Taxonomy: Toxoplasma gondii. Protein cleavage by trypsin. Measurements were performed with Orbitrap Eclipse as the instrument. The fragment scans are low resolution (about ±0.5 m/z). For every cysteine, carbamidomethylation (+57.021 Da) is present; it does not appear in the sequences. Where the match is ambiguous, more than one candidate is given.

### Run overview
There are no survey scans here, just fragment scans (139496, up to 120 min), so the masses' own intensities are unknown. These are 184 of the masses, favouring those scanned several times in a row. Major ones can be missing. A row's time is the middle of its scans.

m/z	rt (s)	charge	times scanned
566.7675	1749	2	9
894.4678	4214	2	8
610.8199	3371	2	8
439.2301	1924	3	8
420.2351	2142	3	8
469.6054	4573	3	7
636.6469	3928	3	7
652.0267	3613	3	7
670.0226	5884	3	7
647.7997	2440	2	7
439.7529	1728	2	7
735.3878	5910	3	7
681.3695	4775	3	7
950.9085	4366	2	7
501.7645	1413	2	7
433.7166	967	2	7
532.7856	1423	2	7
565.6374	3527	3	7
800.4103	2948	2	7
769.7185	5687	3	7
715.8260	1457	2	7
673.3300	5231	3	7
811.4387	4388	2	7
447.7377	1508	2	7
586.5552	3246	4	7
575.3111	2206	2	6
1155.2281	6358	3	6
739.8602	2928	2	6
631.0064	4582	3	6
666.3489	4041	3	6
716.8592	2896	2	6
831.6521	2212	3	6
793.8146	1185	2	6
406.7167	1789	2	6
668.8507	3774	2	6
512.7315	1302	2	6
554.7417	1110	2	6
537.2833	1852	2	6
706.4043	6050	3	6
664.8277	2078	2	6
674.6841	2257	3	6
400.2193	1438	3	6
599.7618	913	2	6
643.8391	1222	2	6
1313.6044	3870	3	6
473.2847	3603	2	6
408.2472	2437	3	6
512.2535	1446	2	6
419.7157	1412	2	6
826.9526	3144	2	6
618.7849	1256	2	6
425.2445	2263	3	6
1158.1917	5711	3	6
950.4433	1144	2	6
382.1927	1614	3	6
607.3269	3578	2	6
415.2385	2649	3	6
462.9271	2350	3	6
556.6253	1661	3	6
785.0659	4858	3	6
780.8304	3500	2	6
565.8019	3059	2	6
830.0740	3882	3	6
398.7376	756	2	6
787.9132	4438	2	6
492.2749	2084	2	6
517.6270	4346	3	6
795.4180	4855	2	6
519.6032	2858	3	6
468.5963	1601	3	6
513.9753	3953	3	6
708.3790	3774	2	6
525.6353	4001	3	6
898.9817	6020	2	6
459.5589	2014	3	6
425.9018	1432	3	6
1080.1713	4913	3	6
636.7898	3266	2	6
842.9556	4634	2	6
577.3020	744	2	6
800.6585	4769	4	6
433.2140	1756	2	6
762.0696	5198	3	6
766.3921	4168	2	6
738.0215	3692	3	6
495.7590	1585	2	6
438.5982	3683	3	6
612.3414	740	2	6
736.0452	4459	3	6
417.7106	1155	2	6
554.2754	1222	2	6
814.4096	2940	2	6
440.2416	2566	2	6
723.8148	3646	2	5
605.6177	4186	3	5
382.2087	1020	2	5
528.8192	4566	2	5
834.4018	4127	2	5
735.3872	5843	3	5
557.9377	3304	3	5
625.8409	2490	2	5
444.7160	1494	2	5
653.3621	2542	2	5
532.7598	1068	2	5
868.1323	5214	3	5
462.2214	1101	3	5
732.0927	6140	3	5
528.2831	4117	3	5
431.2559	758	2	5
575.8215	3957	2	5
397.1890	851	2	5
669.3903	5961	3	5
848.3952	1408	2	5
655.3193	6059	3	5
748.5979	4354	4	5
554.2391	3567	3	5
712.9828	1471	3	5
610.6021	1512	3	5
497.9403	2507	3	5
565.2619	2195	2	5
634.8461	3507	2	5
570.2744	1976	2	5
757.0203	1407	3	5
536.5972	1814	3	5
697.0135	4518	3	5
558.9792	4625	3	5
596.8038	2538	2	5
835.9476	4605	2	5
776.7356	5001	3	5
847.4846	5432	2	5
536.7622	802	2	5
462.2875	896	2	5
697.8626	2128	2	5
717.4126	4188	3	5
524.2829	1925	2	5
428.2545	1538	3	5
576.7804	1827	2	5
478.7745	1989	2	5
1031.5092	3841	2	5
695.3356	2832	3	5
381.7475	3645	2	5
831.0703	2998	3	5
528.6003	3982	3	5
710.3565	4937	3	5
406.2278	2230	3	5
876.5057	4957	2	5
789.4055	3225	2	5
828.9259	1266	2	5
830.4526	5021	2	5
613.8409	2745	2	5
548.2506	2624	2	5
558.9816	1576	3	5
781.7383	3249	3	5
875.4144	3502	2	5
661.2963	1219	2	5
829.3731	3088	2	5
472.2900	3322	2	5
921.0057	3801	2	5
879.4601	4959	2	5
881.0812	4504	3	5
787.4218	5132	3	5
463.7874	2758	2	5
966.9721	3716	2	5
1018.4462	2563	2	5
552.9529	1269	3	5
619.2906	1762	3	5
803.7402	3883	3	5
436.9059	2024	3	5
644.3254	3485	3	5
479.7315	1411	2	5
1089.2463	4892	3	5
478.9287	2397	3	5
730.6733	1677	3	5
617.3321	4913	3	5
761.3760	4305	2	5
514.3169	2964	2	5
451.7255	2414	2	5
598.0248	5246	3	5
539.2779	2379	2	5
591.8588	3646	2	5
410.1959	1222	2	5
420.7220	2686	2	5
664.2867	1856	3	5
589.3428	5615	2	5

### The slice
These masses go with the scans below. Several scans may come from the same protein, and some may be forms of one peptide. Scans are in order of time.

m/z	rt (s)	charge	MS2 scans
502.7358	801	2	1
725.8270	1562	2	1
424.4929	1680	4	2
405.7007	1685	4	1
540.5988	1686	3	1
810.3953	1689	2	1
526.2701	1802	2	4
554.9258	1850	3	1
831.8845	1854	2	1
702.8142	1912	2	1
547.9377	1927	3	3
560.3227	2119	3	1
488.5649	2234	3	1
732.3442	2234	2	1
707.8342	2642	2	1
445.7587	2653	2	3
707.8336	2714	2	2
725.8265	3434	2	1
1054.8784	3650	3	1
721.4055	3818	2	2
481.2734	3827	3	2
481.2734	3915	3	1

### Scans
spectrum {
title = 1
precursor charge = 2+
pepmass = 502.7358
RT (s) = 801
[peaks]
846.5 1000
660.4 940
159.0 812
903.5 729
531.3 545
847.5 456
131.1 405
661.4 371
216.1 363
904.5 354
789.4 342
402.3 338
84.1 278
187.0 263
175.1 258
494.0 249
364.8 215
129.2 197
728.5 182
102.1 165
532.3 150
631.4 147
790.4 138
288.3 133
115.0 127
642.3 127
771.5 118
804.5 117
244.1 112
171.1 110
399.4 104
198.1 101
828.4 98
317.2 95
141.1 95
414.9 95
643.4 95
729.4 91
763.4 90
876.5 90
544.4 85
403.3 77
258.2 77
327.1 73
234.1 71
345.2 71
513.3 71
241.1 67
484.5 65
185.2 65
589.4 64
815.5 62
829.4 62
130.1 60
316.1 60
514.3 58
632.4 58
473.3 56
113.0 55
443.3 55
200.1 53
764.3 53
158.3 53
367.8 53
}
Suggested sequence: TGGEEENLR - 99%
Source protein: Uncharacterized protein (TGRH88_042650, A0A7J6K060)
Assignments: a2 = 131.1; b2-H2O = 141.1; y1-NH3 = 158.3; b2 = 159.0; y1 = 175.1; b3-H2O = 198.1; b3 = 216.1; y2 = 288.3; a4 = 317.2; b4-H2O = 327.1; b4 = 345.2; y3 = 402.3; y3 M+1 = 403.3; y7-H2O++ = 414.9; y8-H2O++ = 443.3; precursor-H2O++ = 494.0; y4-H2O = 513.3; y4 = 531.3; y4 M+1 = 532.3; y5-H2O = 642.3; y5 = 660.4; y5 M+1 = 661.4; y6 = 789.4; y6 M+1 = 790.4; y7-H2O = 828.4; y7 = 846.5; y7 M+1 = 847.5; y8 = 903.5; y8 M+1 = 904.5

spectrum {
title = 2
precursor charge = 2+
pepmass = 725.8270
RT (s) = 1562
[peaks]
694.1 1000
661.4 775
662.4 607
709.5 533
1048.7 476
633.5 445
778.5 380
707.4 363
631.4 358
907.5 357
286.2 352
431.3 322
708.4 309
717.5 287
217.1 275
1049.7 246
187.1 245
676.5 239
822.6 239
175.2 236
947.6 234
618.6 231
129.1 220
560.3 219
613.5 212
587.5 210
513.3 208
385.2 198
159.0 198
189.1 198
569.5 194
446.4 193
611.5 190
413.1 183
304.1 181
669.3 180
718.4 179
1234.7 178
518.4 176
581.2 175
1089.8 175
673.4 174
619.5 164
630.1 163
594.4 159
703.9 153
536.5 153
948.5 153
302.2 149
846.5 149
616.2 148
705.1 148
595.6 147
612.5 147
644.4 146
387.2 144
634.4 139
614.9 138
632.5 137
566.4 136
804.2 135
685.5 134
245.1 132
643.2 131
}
Suggested sequence: DADELEFAEAANR - 99%
Source protein: Uncharacterized protein (TGRH88_042650, A0A7J6K060)
Assignments: y1 = 175.2; b2 = 187.1; b3 = 302.2; b4-H2O = 413.1; y4 = 431.3; y5 = 560.3; y6 = 631.4; y6 M+1 = 632.5; b6 = 673.4; y7 = 778.5; y8 = 907.5

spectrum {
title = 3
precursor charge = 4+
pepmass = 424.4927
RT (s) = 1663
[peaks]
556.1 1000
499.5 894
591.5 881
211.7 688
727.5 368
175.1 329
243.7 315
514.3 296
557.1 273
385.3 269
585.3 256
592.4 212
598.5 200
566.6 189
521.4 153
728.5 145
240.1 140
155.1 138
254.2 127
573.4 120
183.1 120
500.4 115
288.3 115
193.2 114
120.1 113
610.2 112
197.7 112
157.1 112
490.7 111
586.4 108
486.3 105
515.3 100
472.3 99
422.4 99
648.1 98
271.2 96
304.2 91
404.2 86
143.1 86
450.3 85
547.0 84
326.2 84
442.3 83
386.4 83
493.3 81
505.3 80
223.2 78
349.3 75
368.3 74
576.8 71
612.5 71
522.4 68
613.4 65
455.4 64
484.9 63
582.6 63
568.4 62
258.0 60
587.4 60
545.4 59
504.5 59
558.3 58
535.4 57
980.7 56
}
Suggested sequence: M[Oxidation]RPIALNRPSASPLR - 99%
Source protein: Uncharacterized protein (TGRH88_042650, A0A7J6K060)
Assignments: a1 = 120.1; y1-H2O = 157.1; y1 = 175.1; y3++ = 193.2; y2-NH3 = 271.2; y2 = 288.3; b2 = 304.2; y3-NH3 = 368.3; y3 = 385.3; y3 M+1 = 386.4; y8++ = 442.3; y4 = 472.3; b8++ = 484.9; a4 = 486.3; y9++ = 499.5; b4 = 514.3; b4 M+1 = 515.3; y10-H2O++ = 547.0; y10++ = 556.1; b10++ = 576.8; y11-H2O++ = 582.6; b5 = 585.3; b5 M+1 = 586.4; y11++ = 591.5; y12++ = 648.1; y7 = 727.5; y7 M+1 = 728.5

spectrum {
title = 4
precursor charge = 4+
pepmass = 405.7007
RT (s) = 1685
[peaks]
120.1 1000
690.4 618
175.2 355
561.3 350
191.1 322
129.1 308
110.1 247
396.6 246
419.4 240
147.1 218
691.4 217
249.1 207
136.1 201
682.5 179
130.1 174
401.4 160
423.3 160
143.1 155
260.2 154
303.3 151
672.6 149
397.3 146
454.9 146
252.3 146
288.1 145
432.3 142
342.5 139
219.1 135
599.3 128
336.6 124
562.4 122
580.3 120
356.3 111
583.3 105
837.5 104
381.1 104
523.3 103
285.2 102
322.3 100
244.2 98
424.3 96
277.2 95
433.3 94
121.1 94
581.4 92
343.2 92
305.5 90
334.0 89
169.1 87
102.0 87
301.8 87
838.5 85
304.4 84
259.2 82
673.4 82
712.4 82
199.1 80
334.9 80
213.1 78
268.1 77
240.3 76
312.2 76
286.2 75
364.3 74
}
Suggested sequence: AFHGEGLAFEEEKR - 99%
Source protein: Uncharacterized protein (TGRH88_042650, A0A7J6K060)
Assignments: immonium H = 110.1; immonium F = 120.1; y1 = 175.2; a2 = 191.1; b2 = 219.1; y2-H2O = 285.2; y2 = 303.3; b3 = 356.3; precursor-H2O++++ = 401.4; y6++ = 419.4; y3 = 432.3; y7++ = 454.9; y4 = 561.3; y4 M+1 = 562.4; b6 = 599.3; y5 = 690.4; y5 M+1 = 691.4; b7 = 712.4; y6 = 837.5

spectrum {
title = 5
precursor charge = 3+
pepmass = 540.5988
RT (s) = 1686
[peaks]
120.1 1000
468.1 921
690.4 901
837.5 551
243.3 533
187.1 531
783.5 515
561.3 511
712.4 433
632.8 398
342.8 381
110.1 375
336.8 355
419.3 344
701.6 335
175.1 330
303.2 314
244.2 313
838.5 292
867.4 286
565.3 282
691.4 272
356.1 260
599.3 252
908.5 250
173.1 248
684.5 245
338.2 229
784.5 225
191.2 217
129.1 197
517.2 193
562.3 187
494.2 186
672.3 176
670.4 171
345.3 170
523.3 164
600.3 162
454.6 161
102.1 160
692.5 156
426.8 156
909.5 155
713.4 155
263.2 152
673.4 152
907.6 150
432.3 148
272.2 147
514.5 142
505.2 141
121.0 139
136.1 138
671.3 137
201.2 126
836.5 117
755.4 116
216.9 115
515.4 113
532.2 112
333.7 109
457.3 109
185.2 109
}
Same neutral mass as scan 4, in a different charge state and at about the same time. Shared peaks include that scan's b7, y1, y2, y3, y4, y5, y6 and y6++.
Suggested sequence: AFHGEGLAFEEEKR - 99%
Source protein: Uncharacterized protein (TGRH88_042650, A0A7J6K060)
Assignments: immonium H = 110.1; immonium F = 120.1; y1 = 175.1; a2 = 191.2; b2-H2O = 201.2; y3++ = 216.9; y2 = 303.2; b3-H2O = 338.2; b3 = 356.1; y6++ = 419.3; y3 = 432.3; y12+++ = 468.1; y4 = 561.3; y4 M+1 = 562.3; b6 = 599.3; y11++ = 632.8; y5-H2O = 672.3; y5 = 690.4; y5 M+1 = 691.4; y12++ = 701.6; b7 = 712.4; b7 M+1 = 713.4; b8 = 783.5; b8 M+1 = 784.5; y6 = 837.5; y6 M+1 = 838.5; y7 = 908.5; y7 M+1 = 909.5

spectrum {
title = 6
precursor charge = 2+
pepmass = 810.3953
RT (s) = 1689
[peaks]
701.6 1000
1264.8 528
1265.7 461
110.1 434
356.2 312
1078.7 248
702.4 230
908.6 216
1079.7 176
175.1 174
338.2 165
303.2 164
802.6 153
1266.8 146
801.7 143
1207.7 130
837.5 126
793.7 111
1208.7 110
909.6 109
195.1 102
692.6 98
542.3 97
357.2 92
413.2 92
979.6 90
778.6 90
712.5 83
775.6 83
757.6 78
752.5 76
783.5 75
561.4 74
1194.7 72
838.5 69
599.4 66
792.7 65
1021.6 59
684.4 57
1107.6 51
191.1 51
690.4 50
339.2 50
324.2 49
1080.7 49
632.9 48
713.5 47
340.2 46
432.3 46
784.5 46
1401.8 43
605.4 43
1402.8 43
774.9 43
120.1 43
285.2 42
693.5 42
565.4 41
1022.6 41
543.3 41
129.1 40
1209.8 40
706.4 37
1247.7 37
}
The same neutral mass as scan 5, at another charge and at about the same time. The peaks in common include that scan's y2, y3, y4, y5, y6, y7, y11++ and y12++.
Suggested sequence: AFHGEGLAFEEEKR - 99%
Source protein: Uncharacterized protein (TGRH88_042650, A0A7J6K060)
Assignments: immonium H = 110.1; immonium F = 120.1; y1 = 175.1; a2 = 191.1; y2 = 303.2; b3-H2O = 338.2; b3 = 356.2; b3 M+1 = 357.2; b4 = 413.2; y3 = 432.3; b5 = 542.3; y4 = 561.4; b6 = 599.4; y11++ = 632.9; a7 = 684.4; y5 = 690.4; y12-H2O++ = 692.6; y12++ = 701.6; b7 = 712.5; b7 M+1 = 713.5; y13++ = 774.9; b8 = 783.5; b8 M+1 = 784.5; precursor-H2O++ = 801.7; y6 = 837.5; y6 M+1 = 838.5; y7 = 908.6; y7 M+1 = 909.6; y8 = 1021.6; y8 M+1 = 1022.6; y9 = 1078.7; y9 M+1 = 1079.7; y10 = 1207.7; y10 M+1 = 1208.7; y11-NH3 = 1247.7; y11 = 1264.8; y11 M+1 = 1265.7; y12 = 1401.8; y12 M+1 = 1402.8

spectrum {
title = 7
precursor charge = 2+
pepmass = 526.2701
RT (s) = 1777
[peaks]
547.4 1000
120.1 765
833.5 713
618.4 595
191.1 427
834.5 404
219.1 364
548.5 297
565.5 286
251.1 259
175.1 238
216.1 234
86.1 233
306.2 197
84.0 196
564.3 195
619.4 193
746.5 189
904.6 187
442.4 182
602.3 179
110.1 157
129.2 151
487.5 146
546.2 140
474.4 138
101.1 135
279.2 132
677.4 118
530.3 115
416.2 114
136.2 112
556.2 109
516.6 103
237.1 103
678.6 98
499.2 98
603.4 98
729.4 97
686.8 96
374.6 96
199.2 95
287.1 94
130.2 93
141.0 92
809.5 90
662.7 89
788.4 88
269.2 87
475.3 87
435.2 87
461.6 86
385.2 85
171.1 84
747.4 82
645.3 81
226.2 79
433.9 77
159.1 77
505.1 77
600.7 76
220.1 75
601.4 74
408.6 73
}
Suggested sequence: FASQAPQFR - 99%
Source protein: Uncharacterized protein (TGRH88_042650, A0A7J6K060)
Assignments: y1 = 175.1; a2 = 191.1; b2 = 219.1; b3 = 306.2; b4-H2O = 416.2; b5 = 505.1; y4-NH3 = 530.3; y4 = 547.4; y4 M+1 = 548.5; y5-NH3 = 601.4; b6 = 602.3; y5 = 618.4; y5 M+1 = 619.4; y6-NH3 = 729.4; y6 = 746.5; y6 M+1 = 747.4; y7 = 833.5; y7 M+1 = 834.5; y8 = 904.6

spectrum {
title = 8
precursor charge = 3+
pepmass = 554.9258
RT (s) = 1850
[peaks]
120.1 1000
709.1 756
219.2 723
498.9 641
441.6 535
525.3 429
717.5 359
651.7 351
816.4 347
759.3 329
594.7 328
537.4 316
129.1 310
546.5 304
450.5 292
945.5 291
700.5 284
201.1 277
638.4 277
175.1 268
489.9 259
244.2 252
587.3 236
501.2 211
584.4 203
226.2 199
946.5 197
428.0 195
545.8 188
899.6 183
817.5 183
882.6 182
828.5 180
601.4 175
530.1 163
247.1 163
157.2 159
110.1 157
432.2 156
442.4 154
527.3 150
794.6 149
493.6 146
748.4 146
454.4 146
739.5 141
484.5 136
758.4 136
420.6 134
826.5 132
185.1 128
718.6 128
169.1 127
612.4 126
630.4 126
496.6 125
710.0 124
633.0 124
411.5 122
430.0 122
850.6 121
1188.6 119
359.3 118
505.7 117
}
Suggested sequence: FVDIDKEGEEGGPDR - 99%
Source protein: Uncharacterized protein (TGRH88_042650, A0A7J6K060)
Assignments: immonium F = 120.1; y1-H2O = 157.2; y1 = 175.1; a2 = 219.2; b2 = 247.1; y5 = 501.2; y10++ = 537.4; y11++ = 594.7; b11-H2O++ = 601.4; y12++ = 651.7; y13++ = 709.1; y14++ = 758.4; y7 = 759.3; y8 = 816.4; y8 M+1 = 817.5; y9 = 945.5; y9 M+1 = 946.5; y11 = 1188.6

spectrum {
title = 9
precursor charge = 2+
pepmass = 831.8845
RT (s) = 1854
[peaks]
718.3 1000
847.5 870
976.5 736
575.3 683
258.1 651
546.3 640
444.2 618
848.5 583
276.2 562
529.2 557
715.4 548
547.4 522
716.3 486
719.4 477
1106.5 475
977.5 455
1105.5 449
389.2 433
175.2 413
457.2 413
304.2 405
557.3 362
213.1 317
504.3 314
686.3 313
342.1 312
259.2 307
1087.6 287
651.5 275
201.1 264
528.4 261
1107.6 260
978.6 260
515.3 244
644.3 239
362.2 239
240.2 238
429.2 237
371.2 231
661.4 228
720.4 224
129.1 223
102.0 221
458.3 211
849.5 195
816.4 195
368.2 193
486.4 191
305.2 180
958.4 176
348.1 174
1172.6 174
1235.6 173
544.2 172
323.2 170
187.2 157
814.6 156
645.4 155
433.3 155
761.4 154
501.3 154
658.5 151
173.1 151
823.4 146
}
Same neutral mass as scan 8, at another charge and at about the same time. Recurring here: scan 8's y1, y5, y8 and y12++.
Suggested sequence: FVDIDKEGEEGGPDR - 90%
Source protein: Uncharacterized protein (TGRH88_042650, A0A7J6K060)
Assignments: y1 = 175.2; b3 = 362.2; y4 = 444.2; b4-H2O = 457.2; y5 = 501.3; y10-H2O++ = 528.4; y12++ = 651.5; b6 = 718.3; b6 M+1 = 719.4; y8 = 816.4; b7 = 847.5; b7 M+1 = 848.5

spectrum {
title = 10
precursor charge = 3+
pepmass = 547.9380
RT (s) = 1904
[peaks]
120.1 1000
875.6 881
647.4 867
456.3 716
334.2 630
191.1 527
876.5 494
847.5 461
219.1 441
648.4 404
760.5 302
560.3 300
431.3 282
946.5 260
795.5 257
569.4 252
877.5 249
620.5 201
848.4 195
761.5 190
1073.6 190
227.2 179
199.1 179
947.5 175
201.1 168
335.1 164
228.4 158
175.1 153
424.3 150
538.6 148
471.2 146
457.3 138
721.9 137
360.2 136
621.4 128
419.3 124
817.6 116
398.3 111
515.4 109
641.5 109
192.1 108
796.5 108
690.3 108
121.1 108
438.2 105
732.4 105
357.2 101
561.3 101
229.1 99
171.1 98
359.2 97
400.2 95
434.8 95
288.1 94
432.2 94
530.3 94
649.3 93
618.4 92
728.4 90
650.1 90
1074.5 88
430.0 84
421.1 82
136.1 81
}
Suggested sequence: ARQDFNDPELPPSR - 99%
Source protein: Uncharacterized protein (TGRH88_042650, A0A7J6K060)
Assignments: immonium F = 120.1; y1 = 175.1; y3 = 359.2; y7++ = 398.3; b7++ = 424.3; y4 = 456.3; y4 M+1 = 457.3; b4 = 471.2; y5 = 569.4; b5 = 618.4; b6 = 732.4; y7 = 795.5; y7 M+1 = 796.5; b7 = 847.5; b7 M+1 = 848.4; b9 = 1073.6; b9 M+1 = 1074.5

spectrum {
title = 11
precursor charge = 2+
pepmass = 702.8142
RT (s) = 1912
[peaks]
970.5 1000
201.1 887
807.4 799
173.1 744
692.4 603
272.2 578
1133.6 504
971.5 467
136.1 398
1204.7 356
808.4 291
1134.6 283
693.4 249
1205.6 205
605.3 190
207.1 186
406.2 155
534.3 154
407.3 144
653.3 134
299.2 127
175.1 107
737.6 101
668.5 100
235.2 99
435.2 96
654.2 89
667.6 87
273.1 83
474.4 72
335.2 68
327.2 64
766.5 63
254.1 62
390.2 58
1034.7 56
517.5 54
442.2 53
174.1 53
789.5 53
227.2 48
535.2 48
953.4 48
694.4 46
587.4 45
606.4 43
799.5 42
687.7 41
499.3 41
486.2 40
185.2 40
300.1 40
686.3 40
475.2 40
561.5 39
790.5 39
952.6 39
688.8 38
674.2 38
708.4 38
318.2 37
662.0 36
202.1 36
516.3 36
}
Suggested sequence: SLAYYDSAQACR - 99%
Source protein: Uncharacterized protein (TGRH88_042650, A0A7J6K060)
Assignments: immonium Y = 136.1; a2 = 173.1; y1 = 175.1; b2 = 201.1; b3-H2O = 254.1; b3 = 272.2; y2-NH3 = 318.2; y2 = 335.2; y3 = 406.2; b4 = 435.2; y4-H2O = 516.3; y4 = 534.3; y4 M+1 = 535.2; y5-H2O = 587.4; y5 = 605.3; y5 M+1 = 606.4; y6 = 692.4; y6 M+1 = 693.4; y7-H2O = 789.5; y7 = 807.4; y7 M+1 = 808.4; y8-NH3 = 953.4; y8 = 970.5; y8 M+1 = 971.5; y9 = 1133.6; y9 M+1 = 1134.6; y10 = 1204.7; y10 M+1 = 1205.6

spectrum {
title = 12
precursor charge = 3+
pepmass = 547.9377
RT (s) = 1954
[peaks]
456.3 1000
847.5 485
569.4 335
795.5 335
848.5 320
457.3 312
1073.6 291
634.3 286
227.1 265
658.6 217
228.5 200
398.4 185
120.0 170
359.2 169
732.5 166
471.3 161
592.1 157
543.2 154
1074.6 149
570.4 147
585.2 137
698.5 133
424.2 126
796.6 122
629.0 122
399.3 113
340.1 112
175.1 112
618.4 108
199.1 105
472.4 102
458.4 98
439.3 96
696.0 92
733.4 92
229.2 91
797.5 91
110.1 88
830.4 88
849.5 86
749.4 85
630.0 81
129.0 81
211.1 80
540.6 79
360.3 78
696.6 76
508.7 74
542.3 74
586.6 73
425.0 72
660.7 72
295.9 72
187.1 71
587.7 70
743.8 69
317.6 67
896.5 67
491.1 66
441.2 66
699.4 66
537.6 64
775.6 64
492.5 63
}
The same precursor as scan 10. Recurring here: that scan's b7++, b9, y1, y3, y4, y5, y7 and y7++.
Suggested sequence: ARQDFNDPELPPSR - 99%
Source protein: Uncharacterized protein (TGRH88_042650, A0A7J6K060)
Assignments: immonium F = 120.0; y1 = 175.1; b2-NH3 = 211.1; y3 = 359.2; y7++ = 398.4; b7++ = 424.2; y4-NH3 = 439.3; y4 = 456.3; y4 M+1 = 457.3; b4 = 471.3; b9++ = 537.6; precursor-H2O+++ = 542.3; y5 = 569.4; y5 M+1 = 570.4; y10++ = 586.6; b5 = 618.4; y6 = 698.5; y6 M+1 = 699.4; b6 = 732.5; b6 M+1 = 733.4; y7 = 795.5; y7 M+1 = 796.6; b7-NH3 = 830.4; b7 = 847.5; b7 M+1 = 848.5; b9 = 1073.6; b9 M+1 = 1074.6

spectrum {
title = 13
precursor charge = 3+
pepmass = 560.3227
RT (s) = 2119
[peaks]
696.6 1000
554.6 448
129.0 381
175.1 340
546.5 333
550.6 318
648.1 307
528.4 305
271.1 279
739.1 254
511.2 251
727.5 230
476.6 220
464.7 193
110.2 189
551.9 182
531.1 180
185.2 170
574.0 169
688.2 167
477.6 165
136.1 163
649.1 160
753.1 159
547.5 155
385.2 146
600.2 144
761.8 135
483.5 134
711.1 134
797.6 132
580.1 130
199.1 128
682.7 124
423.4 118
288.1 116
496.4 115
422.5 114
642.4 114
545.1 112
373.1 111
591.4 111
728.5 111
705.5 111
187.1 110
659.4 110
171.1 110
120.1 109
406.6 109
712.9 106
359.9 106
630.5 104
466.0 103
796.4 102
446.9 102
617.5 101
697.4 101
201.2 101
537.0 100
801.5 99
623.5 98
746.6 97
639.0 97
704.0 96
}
Relative to scan 3, the neutral mass is about 16.00 Da lighter. The peaks in common include scan 3's y1, y7 and y11++.
Suggested sequence: MRPIALNRPSASPLR - 99%
Source protein: Uncharacterized protein (TGRH88_042650, A0A7J6K060)
Assignments: y1 = 175.1; b2-NH3 or y2-NH3 = 271.1; b2 or y2 = 288.1; y3 or b3 = 385.2; precursor-H2O+++ = 554.6; y11++ = 591.4; y6 = 630.5; y12++ or b12++ = 648.1; y13++ or b13++ = 696.6; y7 = 727.5; y7 M+1 = 728.5; b14++ = 753.1; b7 = 796.4

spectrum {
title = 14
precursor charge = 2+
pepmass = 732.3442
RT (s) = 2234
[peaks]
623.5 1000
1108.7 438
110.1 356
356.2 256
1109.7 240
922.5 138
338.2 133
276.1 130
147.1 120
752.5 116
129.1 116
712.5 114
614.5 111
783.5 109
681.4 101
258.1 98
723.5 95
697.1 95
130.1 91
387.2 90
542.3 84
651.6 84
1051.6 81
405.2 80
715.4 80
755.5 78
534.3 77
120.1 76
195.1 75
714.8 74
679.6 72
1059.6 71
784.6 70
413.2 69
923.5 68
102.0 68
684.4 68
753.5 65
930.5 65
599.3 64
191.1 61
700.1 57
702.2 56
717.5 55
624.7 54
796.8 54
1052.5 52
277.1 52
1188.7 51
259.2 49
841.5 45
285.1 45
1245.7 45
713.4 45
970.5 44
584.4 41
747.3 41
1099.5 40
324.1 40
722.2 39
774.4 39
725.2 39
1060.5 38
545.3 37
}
Against scan 4, the neutral mass is about 156.10 Da lighter. The peaks in common include that scan's b3, b6 and b7. Shifted by that mass: that scan's y2 to 147.1 (y1 here), y3 to 276.1 (y2 here), y4 to 405.2 (y3 here), y5 to 534.3 (y4 here), y6 to 681.4 (y5 here).
Suggested sequence: AFHGEGLAFEEEK - 99%
Source protein: Uncharacterized protein (TGRH88_042650, A0A7J6K060)
Assignments: immonium H = 110.1; immonium F = 120.1; y1-H2O = 129.1; y1 = 147.1; a2 = 191.1; y2-H2O = 258.1; y2 = 276.1; b3-H2O = 338.2; b3 = 356.2; y3-H2O = 387.2; y3 = 405.2; b4 = 413.2; y4 = 534.3; b5 = 542.3; b6 = 599.3; y11-H2O++ = 614.5; y11++ = 623.5; y5 = 681.4; a7 = 684.4; y12++ = 697.1; b7 = 712.5; b7 M+1 = 713.4; precursor-H2O++ = 723.5; y6 = 752.5; y6 M+1 = 753.5; a8 = 755.5; b8 = 783.5; b8 M+1 = 784.6; y8 = 922.5; y8 M+1 = 923.5; b9 = 930.5; y9 = 1051.6; y9 M+1 = 1052.5; b10 = 1059.6; b10 M+1 = 1060.5; y10 = 1108.7; y10 M+1 = 1109.7; b11 = 1188.7; y11 = 1245.7

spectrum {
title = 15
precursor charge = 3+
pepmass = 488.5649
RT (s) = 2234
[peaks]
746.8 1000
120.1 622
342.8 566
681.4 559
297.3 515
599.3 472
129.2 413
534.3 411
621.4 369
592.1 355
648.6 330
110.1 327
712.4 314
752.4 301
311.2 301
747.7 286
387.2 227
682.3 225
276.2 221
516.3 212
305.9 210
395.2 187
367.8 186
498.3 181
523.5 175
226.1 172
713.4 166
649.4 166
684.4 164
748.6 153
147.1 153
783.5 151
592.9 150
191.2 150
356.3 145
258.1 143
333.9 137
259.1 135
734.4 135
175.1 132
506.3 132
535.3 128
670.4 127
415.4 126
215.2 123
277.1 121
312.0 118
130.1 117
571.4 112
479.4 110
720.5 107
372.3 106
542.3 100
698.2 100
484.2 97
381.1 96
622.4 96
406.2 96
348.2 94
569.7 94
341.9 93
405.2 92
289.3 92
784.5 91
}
Same neutral mass as scan 14, at another charge and at about the same time. Shared peaks include that scan's b7, b8, y1, y2, y3, y4, y5 and y6.
Suggested sequence: AFHGEGLAFEEEK - 99%
Source protein: Uncharacterized protein (TGRH88_042650, A0A7J6K060)
Assignments: immonium H = 110.1; immonium F = 120.1; y1-H2O = 129.2; y1 = 147.1; a2 = 191.2; y2-H2O = 258.1; y2 = 276.2; b3 = 356.3; y3-H2O = 387.2; y3 = 405.2; y4-H2O = 516.3; y4 = 534.3; y4 M+1 = 535.3; b5 = 542.3; b6 = 599.3; y5 = 681.4; y5 M+1 = 682.3; b7 = 712.4; b7 M+1 = 713.4; y6 = 752.4; b8 = 783.5; b8 M+1 = 784.5

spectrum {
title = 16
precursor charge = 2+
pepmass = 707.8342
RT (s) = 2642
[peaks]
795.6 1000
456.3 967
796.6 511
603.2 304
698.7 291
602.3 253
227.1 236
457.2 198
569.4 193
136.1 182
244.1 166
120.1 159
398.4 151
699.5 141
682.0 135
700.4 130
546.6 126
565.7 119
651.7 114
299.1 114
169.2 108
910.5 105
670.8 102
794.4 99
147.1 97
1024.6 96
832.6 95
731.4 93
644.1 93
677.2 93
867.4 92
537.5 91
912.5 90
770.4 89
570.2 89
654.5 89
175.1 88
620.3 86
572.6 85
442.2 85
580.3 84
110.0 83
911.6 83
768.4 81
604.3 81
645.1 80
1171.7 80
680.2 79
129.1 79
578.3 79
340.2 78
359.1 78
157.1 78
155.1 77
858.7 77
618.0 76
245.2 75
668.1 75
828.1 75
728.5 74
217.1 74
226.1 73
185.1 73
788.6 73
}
Relative to scan 12, this peptide measures about 227.14 Da lighter. Recurring here: scan 12's y1, y3, y4, y5, y7 and y7++. Moved by the same mass: that scan's b4 to 244.1 (b2 here), b7 to 620.3 (b5 here).
Suggested sequence: QDFNDPELPPSR - 99%
Source protein: Uncharacterized protein (TGRH88_042650, A0A7J6K060)
Assignments: immonium F = 120.1; y1-H2O = 157.1; y1 = 175.1; b2-H2O = 226.1; b2-NH3 = 227.1; b2 = 244.1; y3 = 359.1; y7++ = 398.4; y4 = 456.3; y4 M+1 = 457.2; y5 = 569.4; b5-H2O = 602.3; b5-NH3 = 603.2; b5-NH3 M+1 = 604.3; b5 = 620.3; y11++ = 644.1; y7 = 795.6; y7 M+1 = 796.6; y8 = 910.5; y9 = 1024.6; y10 = 1171.7

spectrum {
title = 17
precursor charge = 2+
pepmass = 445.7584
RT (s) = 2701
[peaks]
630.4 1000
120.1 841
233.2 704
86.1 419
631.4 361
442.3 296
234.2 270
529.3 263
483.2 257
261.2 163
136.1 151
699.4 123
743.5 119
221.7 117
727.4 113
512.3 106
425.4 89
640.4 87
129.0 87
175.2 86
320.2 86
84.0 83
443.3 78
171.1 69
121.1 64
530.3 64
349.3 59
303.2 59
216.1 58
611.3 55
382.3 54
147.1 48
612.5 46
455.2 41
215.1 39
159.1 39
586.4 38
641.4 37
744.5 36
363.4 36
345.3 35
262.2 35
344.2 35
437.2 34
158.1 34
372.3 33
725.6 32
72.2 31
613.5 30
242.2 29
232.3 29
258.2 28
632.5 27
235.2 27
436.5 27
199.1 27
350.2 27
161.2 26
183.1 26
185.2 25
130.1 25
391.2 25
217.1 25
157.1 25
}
Suggested sequence: FLTSPLGR - 99%
Source protein: Uncharacterized protein (TGRH88_042650, A0A7J6K060)
Assignments: immonium L/I = 86.1; y1-NH3 = 158.1; y1 = 175.2; y2-NH3 = 215.1; y4++ = 221.7; y2 = 232.3; a2 = 233.2; b2 = 261.2; b3-H2O = 344.2; y3 = 345.3; y4-NH3 = 425.4; y4 = 442.3; y4 M+1 = 443.3; y5-NH3 = 512.3; y5 = 529.3; y5 M+1 = 530.3; y6 = 630.4; y6 M+1 = 631.4; y7 = 743.5; y7 M+1 = 744.5

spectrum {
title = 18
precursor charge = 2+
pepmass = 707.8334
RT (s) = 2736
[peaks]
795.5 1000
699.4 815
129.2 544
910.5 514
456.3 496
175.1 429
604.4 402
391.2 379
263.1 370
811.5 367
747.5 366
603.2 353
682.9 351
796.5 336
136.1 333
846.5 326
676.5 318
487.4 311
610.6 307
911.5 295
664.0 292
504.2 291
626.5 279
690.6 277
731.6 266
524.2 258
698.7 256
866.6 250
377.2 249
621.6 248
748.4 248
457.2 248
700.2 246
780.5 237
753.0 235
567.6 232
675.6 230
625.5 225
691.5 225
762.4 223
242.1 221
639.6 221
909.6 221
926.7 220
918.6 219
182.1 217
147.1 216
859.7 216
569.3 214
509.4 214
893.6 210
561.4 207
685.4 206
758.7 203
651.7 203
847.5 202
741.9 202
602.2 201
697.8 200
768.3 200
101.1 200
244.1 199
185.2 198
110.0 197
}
Same precursor as scan 16, but 2 min later. Recurring here: that scan's b2, y1, y4, y5, y7 and y8.
Suggested sequence: QDFNDPELPPSR - 99%
Source protein: Uncharacterized protein (TGRH88_042650, A0A7J6K060)
Assignments: a1 = 101.1; y1 = 175.1; b2 = 244.1; b3 = 391.2; y4 = 456.3; y5 = 569.3; b5-H2O = 602.2; b5-NH3 = 603.2; y7 = 795.5; y7 M+1 = 796.5; b7 = 846.5; b7 M+1 = 847.5; y8 = 910.5; y8 M+1 = 911.5

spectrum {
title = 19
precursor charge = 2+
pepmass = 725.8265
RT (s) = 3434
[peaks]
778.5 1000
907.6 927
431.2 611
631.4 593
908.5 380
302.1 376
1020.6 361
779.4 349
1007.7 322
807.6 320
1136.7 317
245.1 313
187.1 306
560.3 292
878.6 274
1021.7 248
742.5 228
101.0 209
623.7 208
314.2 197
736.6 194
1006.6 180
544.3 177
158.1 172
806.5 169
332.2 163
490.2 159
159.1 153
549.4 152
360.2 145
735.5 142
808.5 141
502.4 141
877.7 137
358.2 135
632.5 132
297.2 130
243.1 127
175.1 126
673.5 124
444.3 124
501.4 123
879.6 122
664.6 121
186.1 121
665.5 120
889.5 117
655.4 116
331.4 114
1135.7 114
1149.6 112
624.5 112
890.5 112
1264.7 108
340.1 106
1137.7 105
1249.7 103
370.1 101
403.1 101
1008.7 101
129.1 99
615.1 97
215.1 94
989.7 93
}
Same precursor as scan 2, but 31 min later. Recurring here: scan 2's b2, b3, b6, y1, y5, y6, y7 and y8.
Suggested sequence: DADELEFAEAANR - 99%
Source protein: Uncharacterized protein (TGRH88_042650, A0A7J6K060)
Assignments: y1-NH3 = 158.1; y1 = 175.1; b2 = 187.1; b3 = 302.1; y3 = 360.2; a4 = 403.1; b4 or y4 = 431.2; b5 = 544.3; y5 = 560.3; y6 = 631.4; y6 M+1 = 632.5; b6-H2O = 655.4; b6 = 673.5; y7 = 778.5; y7 M+1 = 779.4; y8-H2O = 889.5; y8 = 907.6; y8 M+1 = 908.5; y9 = 1020.6; y9 M+1 = 1021.7; y10 = 1149.6; y11 = 1264.7

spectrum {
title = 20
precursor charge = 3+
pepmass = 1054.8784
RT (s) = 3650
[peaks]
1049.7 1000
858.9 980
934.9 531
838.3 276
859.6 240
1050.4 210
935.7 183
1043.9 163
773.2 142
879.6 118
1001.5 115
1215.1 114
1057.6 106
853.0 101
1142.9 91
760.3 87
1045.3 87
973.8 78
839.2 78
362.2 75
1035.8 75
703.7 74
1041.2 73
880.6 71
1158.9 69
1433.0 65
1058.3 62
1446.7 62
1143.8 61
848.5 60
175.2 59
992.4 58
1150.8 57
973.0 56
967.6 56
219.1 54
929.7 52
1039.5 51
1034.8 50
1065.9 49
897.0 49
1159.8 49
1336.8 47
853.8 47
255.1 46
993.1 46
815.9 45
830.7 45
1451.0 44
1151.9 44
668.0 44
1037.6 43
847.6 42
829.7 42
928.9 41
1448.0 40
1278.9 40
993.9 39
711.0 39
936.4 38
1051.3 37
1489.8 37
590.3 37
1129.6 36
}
Compared with scan 9, this peptide measures about 1499.86 Da heavier. Shared peaks include scan 9's b3, b7 and y1.
Suggested sequence: FVDIDKEGEEGGPDRLPSVSRPVGGSPLPR - 90%
Source protein: Uncharacterized protein (TGRH88_042650, A0A7J6K060)
Assignments: y1 = 175.2; b3 = 362.2; b5 = 590.3; y14++ = 703.7; y15++ = 760.3; y23+++ = 773.2; y16++ = 838.3; b7 = 847.6; y25+++ = 858.9; y9 or b16++ = 879.6; y27+++ = 934.9; y20++ = 1001.5; y10 = 1035.8; y21++ = 1065.9; b21++ = 1142.9; y23++ = 1158.9

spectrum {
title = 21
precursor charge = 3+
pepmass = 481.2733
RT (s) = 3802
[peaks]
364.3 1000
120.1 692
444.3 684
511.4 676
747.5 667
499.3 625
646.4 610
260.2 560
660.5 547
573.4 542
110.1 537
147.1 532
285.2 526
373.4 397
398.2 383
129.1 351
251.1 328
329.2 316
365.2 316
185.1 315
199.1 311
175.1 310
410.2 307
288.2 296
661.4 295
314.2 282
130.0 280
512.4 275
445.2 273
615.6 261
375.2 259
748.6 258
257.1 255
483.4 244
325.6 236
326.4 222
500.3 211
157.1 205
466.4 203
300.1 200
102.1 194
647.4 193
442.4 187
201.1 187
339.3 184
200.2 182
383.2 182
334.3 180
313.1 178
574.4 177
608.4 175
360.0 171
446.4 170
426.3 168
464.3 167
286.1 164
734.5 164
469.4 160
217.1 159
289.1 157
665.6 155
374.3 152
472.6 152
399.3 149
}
Suggested sequence: LLHFPSSSEALLK - 99%
Source protein: Uncharacterized protein (TGRH88_042650, A0A7J6K060)
Assignments: immonium H = 110.1; immonium F = 120.1; y1-H2O = 129.1; y1 = 147.1; a2 = 199.1; y2 = 260.2; b6-H2O++ = 339.3; b3 = 364.3; b3 M+1 = 365.2; y3 = 373.4; y4-H2O or b8-H2O++ = 426.3; y4 = 444.3; y4 M+1 = 445.2; y9++ = 466.4; a4 = 483.4; b4 = 511.4; b4 M+1 = 512.4; y5 = 573.4; y5 M+1 = 574.4; b5 or y11++ = 608.4; y6 = 660.5; y6 M+1 = 661.4; y7 = 747.5; y7 M+1 = 748.6

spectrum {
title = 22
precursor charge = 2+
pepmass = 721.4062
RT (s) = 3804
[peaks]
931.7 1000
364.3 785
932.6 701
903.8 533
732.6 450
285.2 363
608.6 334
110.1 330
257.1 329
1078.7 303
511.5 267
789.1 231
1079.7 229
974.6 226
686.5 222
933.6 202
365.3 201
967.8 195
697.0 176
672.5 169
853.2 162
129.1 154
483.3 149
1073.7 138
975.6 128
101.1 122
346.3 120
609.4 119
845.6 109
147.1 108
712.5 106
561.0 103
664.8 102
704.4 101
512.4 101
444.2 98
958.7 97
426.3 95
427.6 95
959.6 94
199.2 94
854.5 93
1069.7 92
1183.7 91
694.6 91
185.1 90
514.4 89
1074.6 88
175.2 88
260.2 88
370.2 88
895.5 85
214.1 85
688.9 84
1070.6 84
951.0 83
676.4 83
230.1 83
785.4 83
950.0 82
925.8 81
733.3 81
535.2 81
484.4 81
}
The same neutral mass as scan 21, at another charge and at about the same time. The peaks in common include that scan's b3, b4, y1, y2 and y4.
Suggested sequence: LLHFPSSSEALLK - 99%
Source protein: Uncharacterized protein (TGRH88_042650, A0A7J6K060)
Assignments: immonium H = 110.1; y1-H2O = 129.1; y1 = 147.1; a2 = 199.2; y2 = 260.2; b3-H2O = 346.3; b3 = 364.3; b3 M+1 = 365.3; y4 = 444.2; a4 = 483.3; b4 = 511.5; b4 M+1 = 512.4; b5 = 608.6; b5 M+1 = 609.4; precursor-H2O++ = 712.5; y9 = 931.7; y9 M+1 = 932.6; b10 = 1069.7; y10 = 1078.7; y10 M+1 = 1079.7

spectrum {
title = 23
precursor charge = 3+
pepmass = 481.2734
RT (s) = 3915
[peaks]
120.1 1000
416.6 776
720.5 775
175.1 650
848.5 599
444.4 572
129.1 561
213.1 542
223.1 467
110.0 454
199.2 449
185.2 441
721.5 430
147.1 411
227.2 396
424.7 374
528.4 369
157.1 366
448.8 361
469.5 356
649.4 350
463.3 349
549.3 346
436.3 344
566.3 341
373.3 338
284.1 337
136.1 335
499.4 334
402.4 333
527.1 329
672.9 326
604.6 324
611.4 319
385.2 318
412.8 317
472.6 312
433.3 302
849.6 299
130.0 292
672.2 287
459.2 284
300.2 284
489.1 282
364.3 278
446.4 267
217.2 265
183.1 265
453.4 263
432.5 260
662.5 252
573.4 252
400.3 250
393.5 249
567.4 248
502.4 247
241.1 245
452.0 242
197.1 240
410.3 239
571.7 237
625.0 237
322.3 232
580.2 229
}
The same precursor as scan 21, but 2 min later. The peaks in common include that scan's b3, y1, y3, y4 and y5.
Suggested sequence: LLHFPSSSEALLK - 98%
Source protein: Uncharacterized protein (TGRH88_042650, A0A7J6K060)
Assignments: immonium H = 110.0; immonium F = 120.1; y1-H2O = 129.1; y1 = 147.1; a2 = 199.2; b2 = 227.2; b3 = 364.3; y3 = 373.3; y4 = 444.4; y5 = 573.4

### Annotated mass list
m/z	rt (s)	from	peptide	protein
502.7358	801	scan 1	TGGEEENLR	Uncharacterized protein (A0A7J6K060)
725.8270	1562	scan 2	DADELEFAEAANR	Uncharacterized protein (A0A7J6K060)
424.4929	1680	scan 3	M[Oxidation]RPIALNRPSASPLR	Uncharacterized protein (A0A7J6K060)
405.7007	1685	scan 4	AFHGEGLAFEEEKR	Uncharacterized protein (A0A7J6K060)
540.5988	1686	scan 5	AFHGEGLAFEEEKR	Uncharacterized protein (A0A7J6K060)
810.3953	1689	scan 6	AFHGEGLAFEEEKR	Uncharacterized protein (A0A7J6K060)
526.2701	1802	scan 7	FASQAPQFR	Uncharacterized protein (A0A7J6K060)
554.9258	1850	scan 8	FVDIDKEGEEGGPDR	Uncharacterized protein (A0A7J6K060)
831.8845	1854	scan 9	FVDIDKEGEEGGPDR	Uncharacterized protein (A0A7J6K060)
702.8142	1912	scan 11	SLAYYDSAQACR	Uncharacterized protein (A0A7J6K060)
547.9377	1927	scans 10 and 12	ARQDFNDPELPPSR	Uncharacterized protein (A0A7J6K060)
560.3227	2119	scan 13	MRPIALNRPSASPLR	Uncharacterized protein (A0A7J6K060)
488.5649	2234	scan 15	AFHGEGLAFEEEK	Uncharacterized protein (A0A7J6K060)
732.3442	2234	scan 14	AFHGEGLAFEEEK	Uncharacterized protein (A0A7J6K060)
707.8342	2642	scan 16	QDFNDPELPPSR	Uncharacterized protein (A0A7J6K060)
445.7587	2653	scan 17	FLTSPLGR	Uncharacterized protein (A0A7J6K060)
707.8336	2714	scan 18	QDFNDPELPPSR	Uncharacterized protein (A0A7J6K060)
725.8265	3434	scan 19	DADELEFAEAANR	Uncharacterized protein (A0A7J6K060)
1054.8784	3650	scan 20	FVDIDKEGEEGGPDRLPSVSRPVGGSPLPR	Uncharacterized protein (A0A7J6K060)
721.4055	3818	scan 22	LLHFPSSSEALLK	Uncharacterized protein (A0A7J6K060)
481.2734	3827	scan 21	LLHFPSSSEALLK	Uncharacterized protein (A0A7J6K060)
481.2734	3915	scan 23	LLHFPSSSEALLK	Uncharacterized protein (A0A7J6K060)

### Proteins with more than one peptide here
- Scans 1, 2, 3, 4, 5, 6, 7, 8, 9, 10, 11, 12, 13, 14, 15, 16, 17, 18, 19, 20, 21, 22 and 23: 13 peptides of Uncharacterized protein (TGRH88_042650, A0A7J6K060). These scans cover residues 39-53, 57-70, 152-164, 170-181, 250-262, 282-289, 302-331, 337-345, 390-398 and 411-424 of its 2034 residues.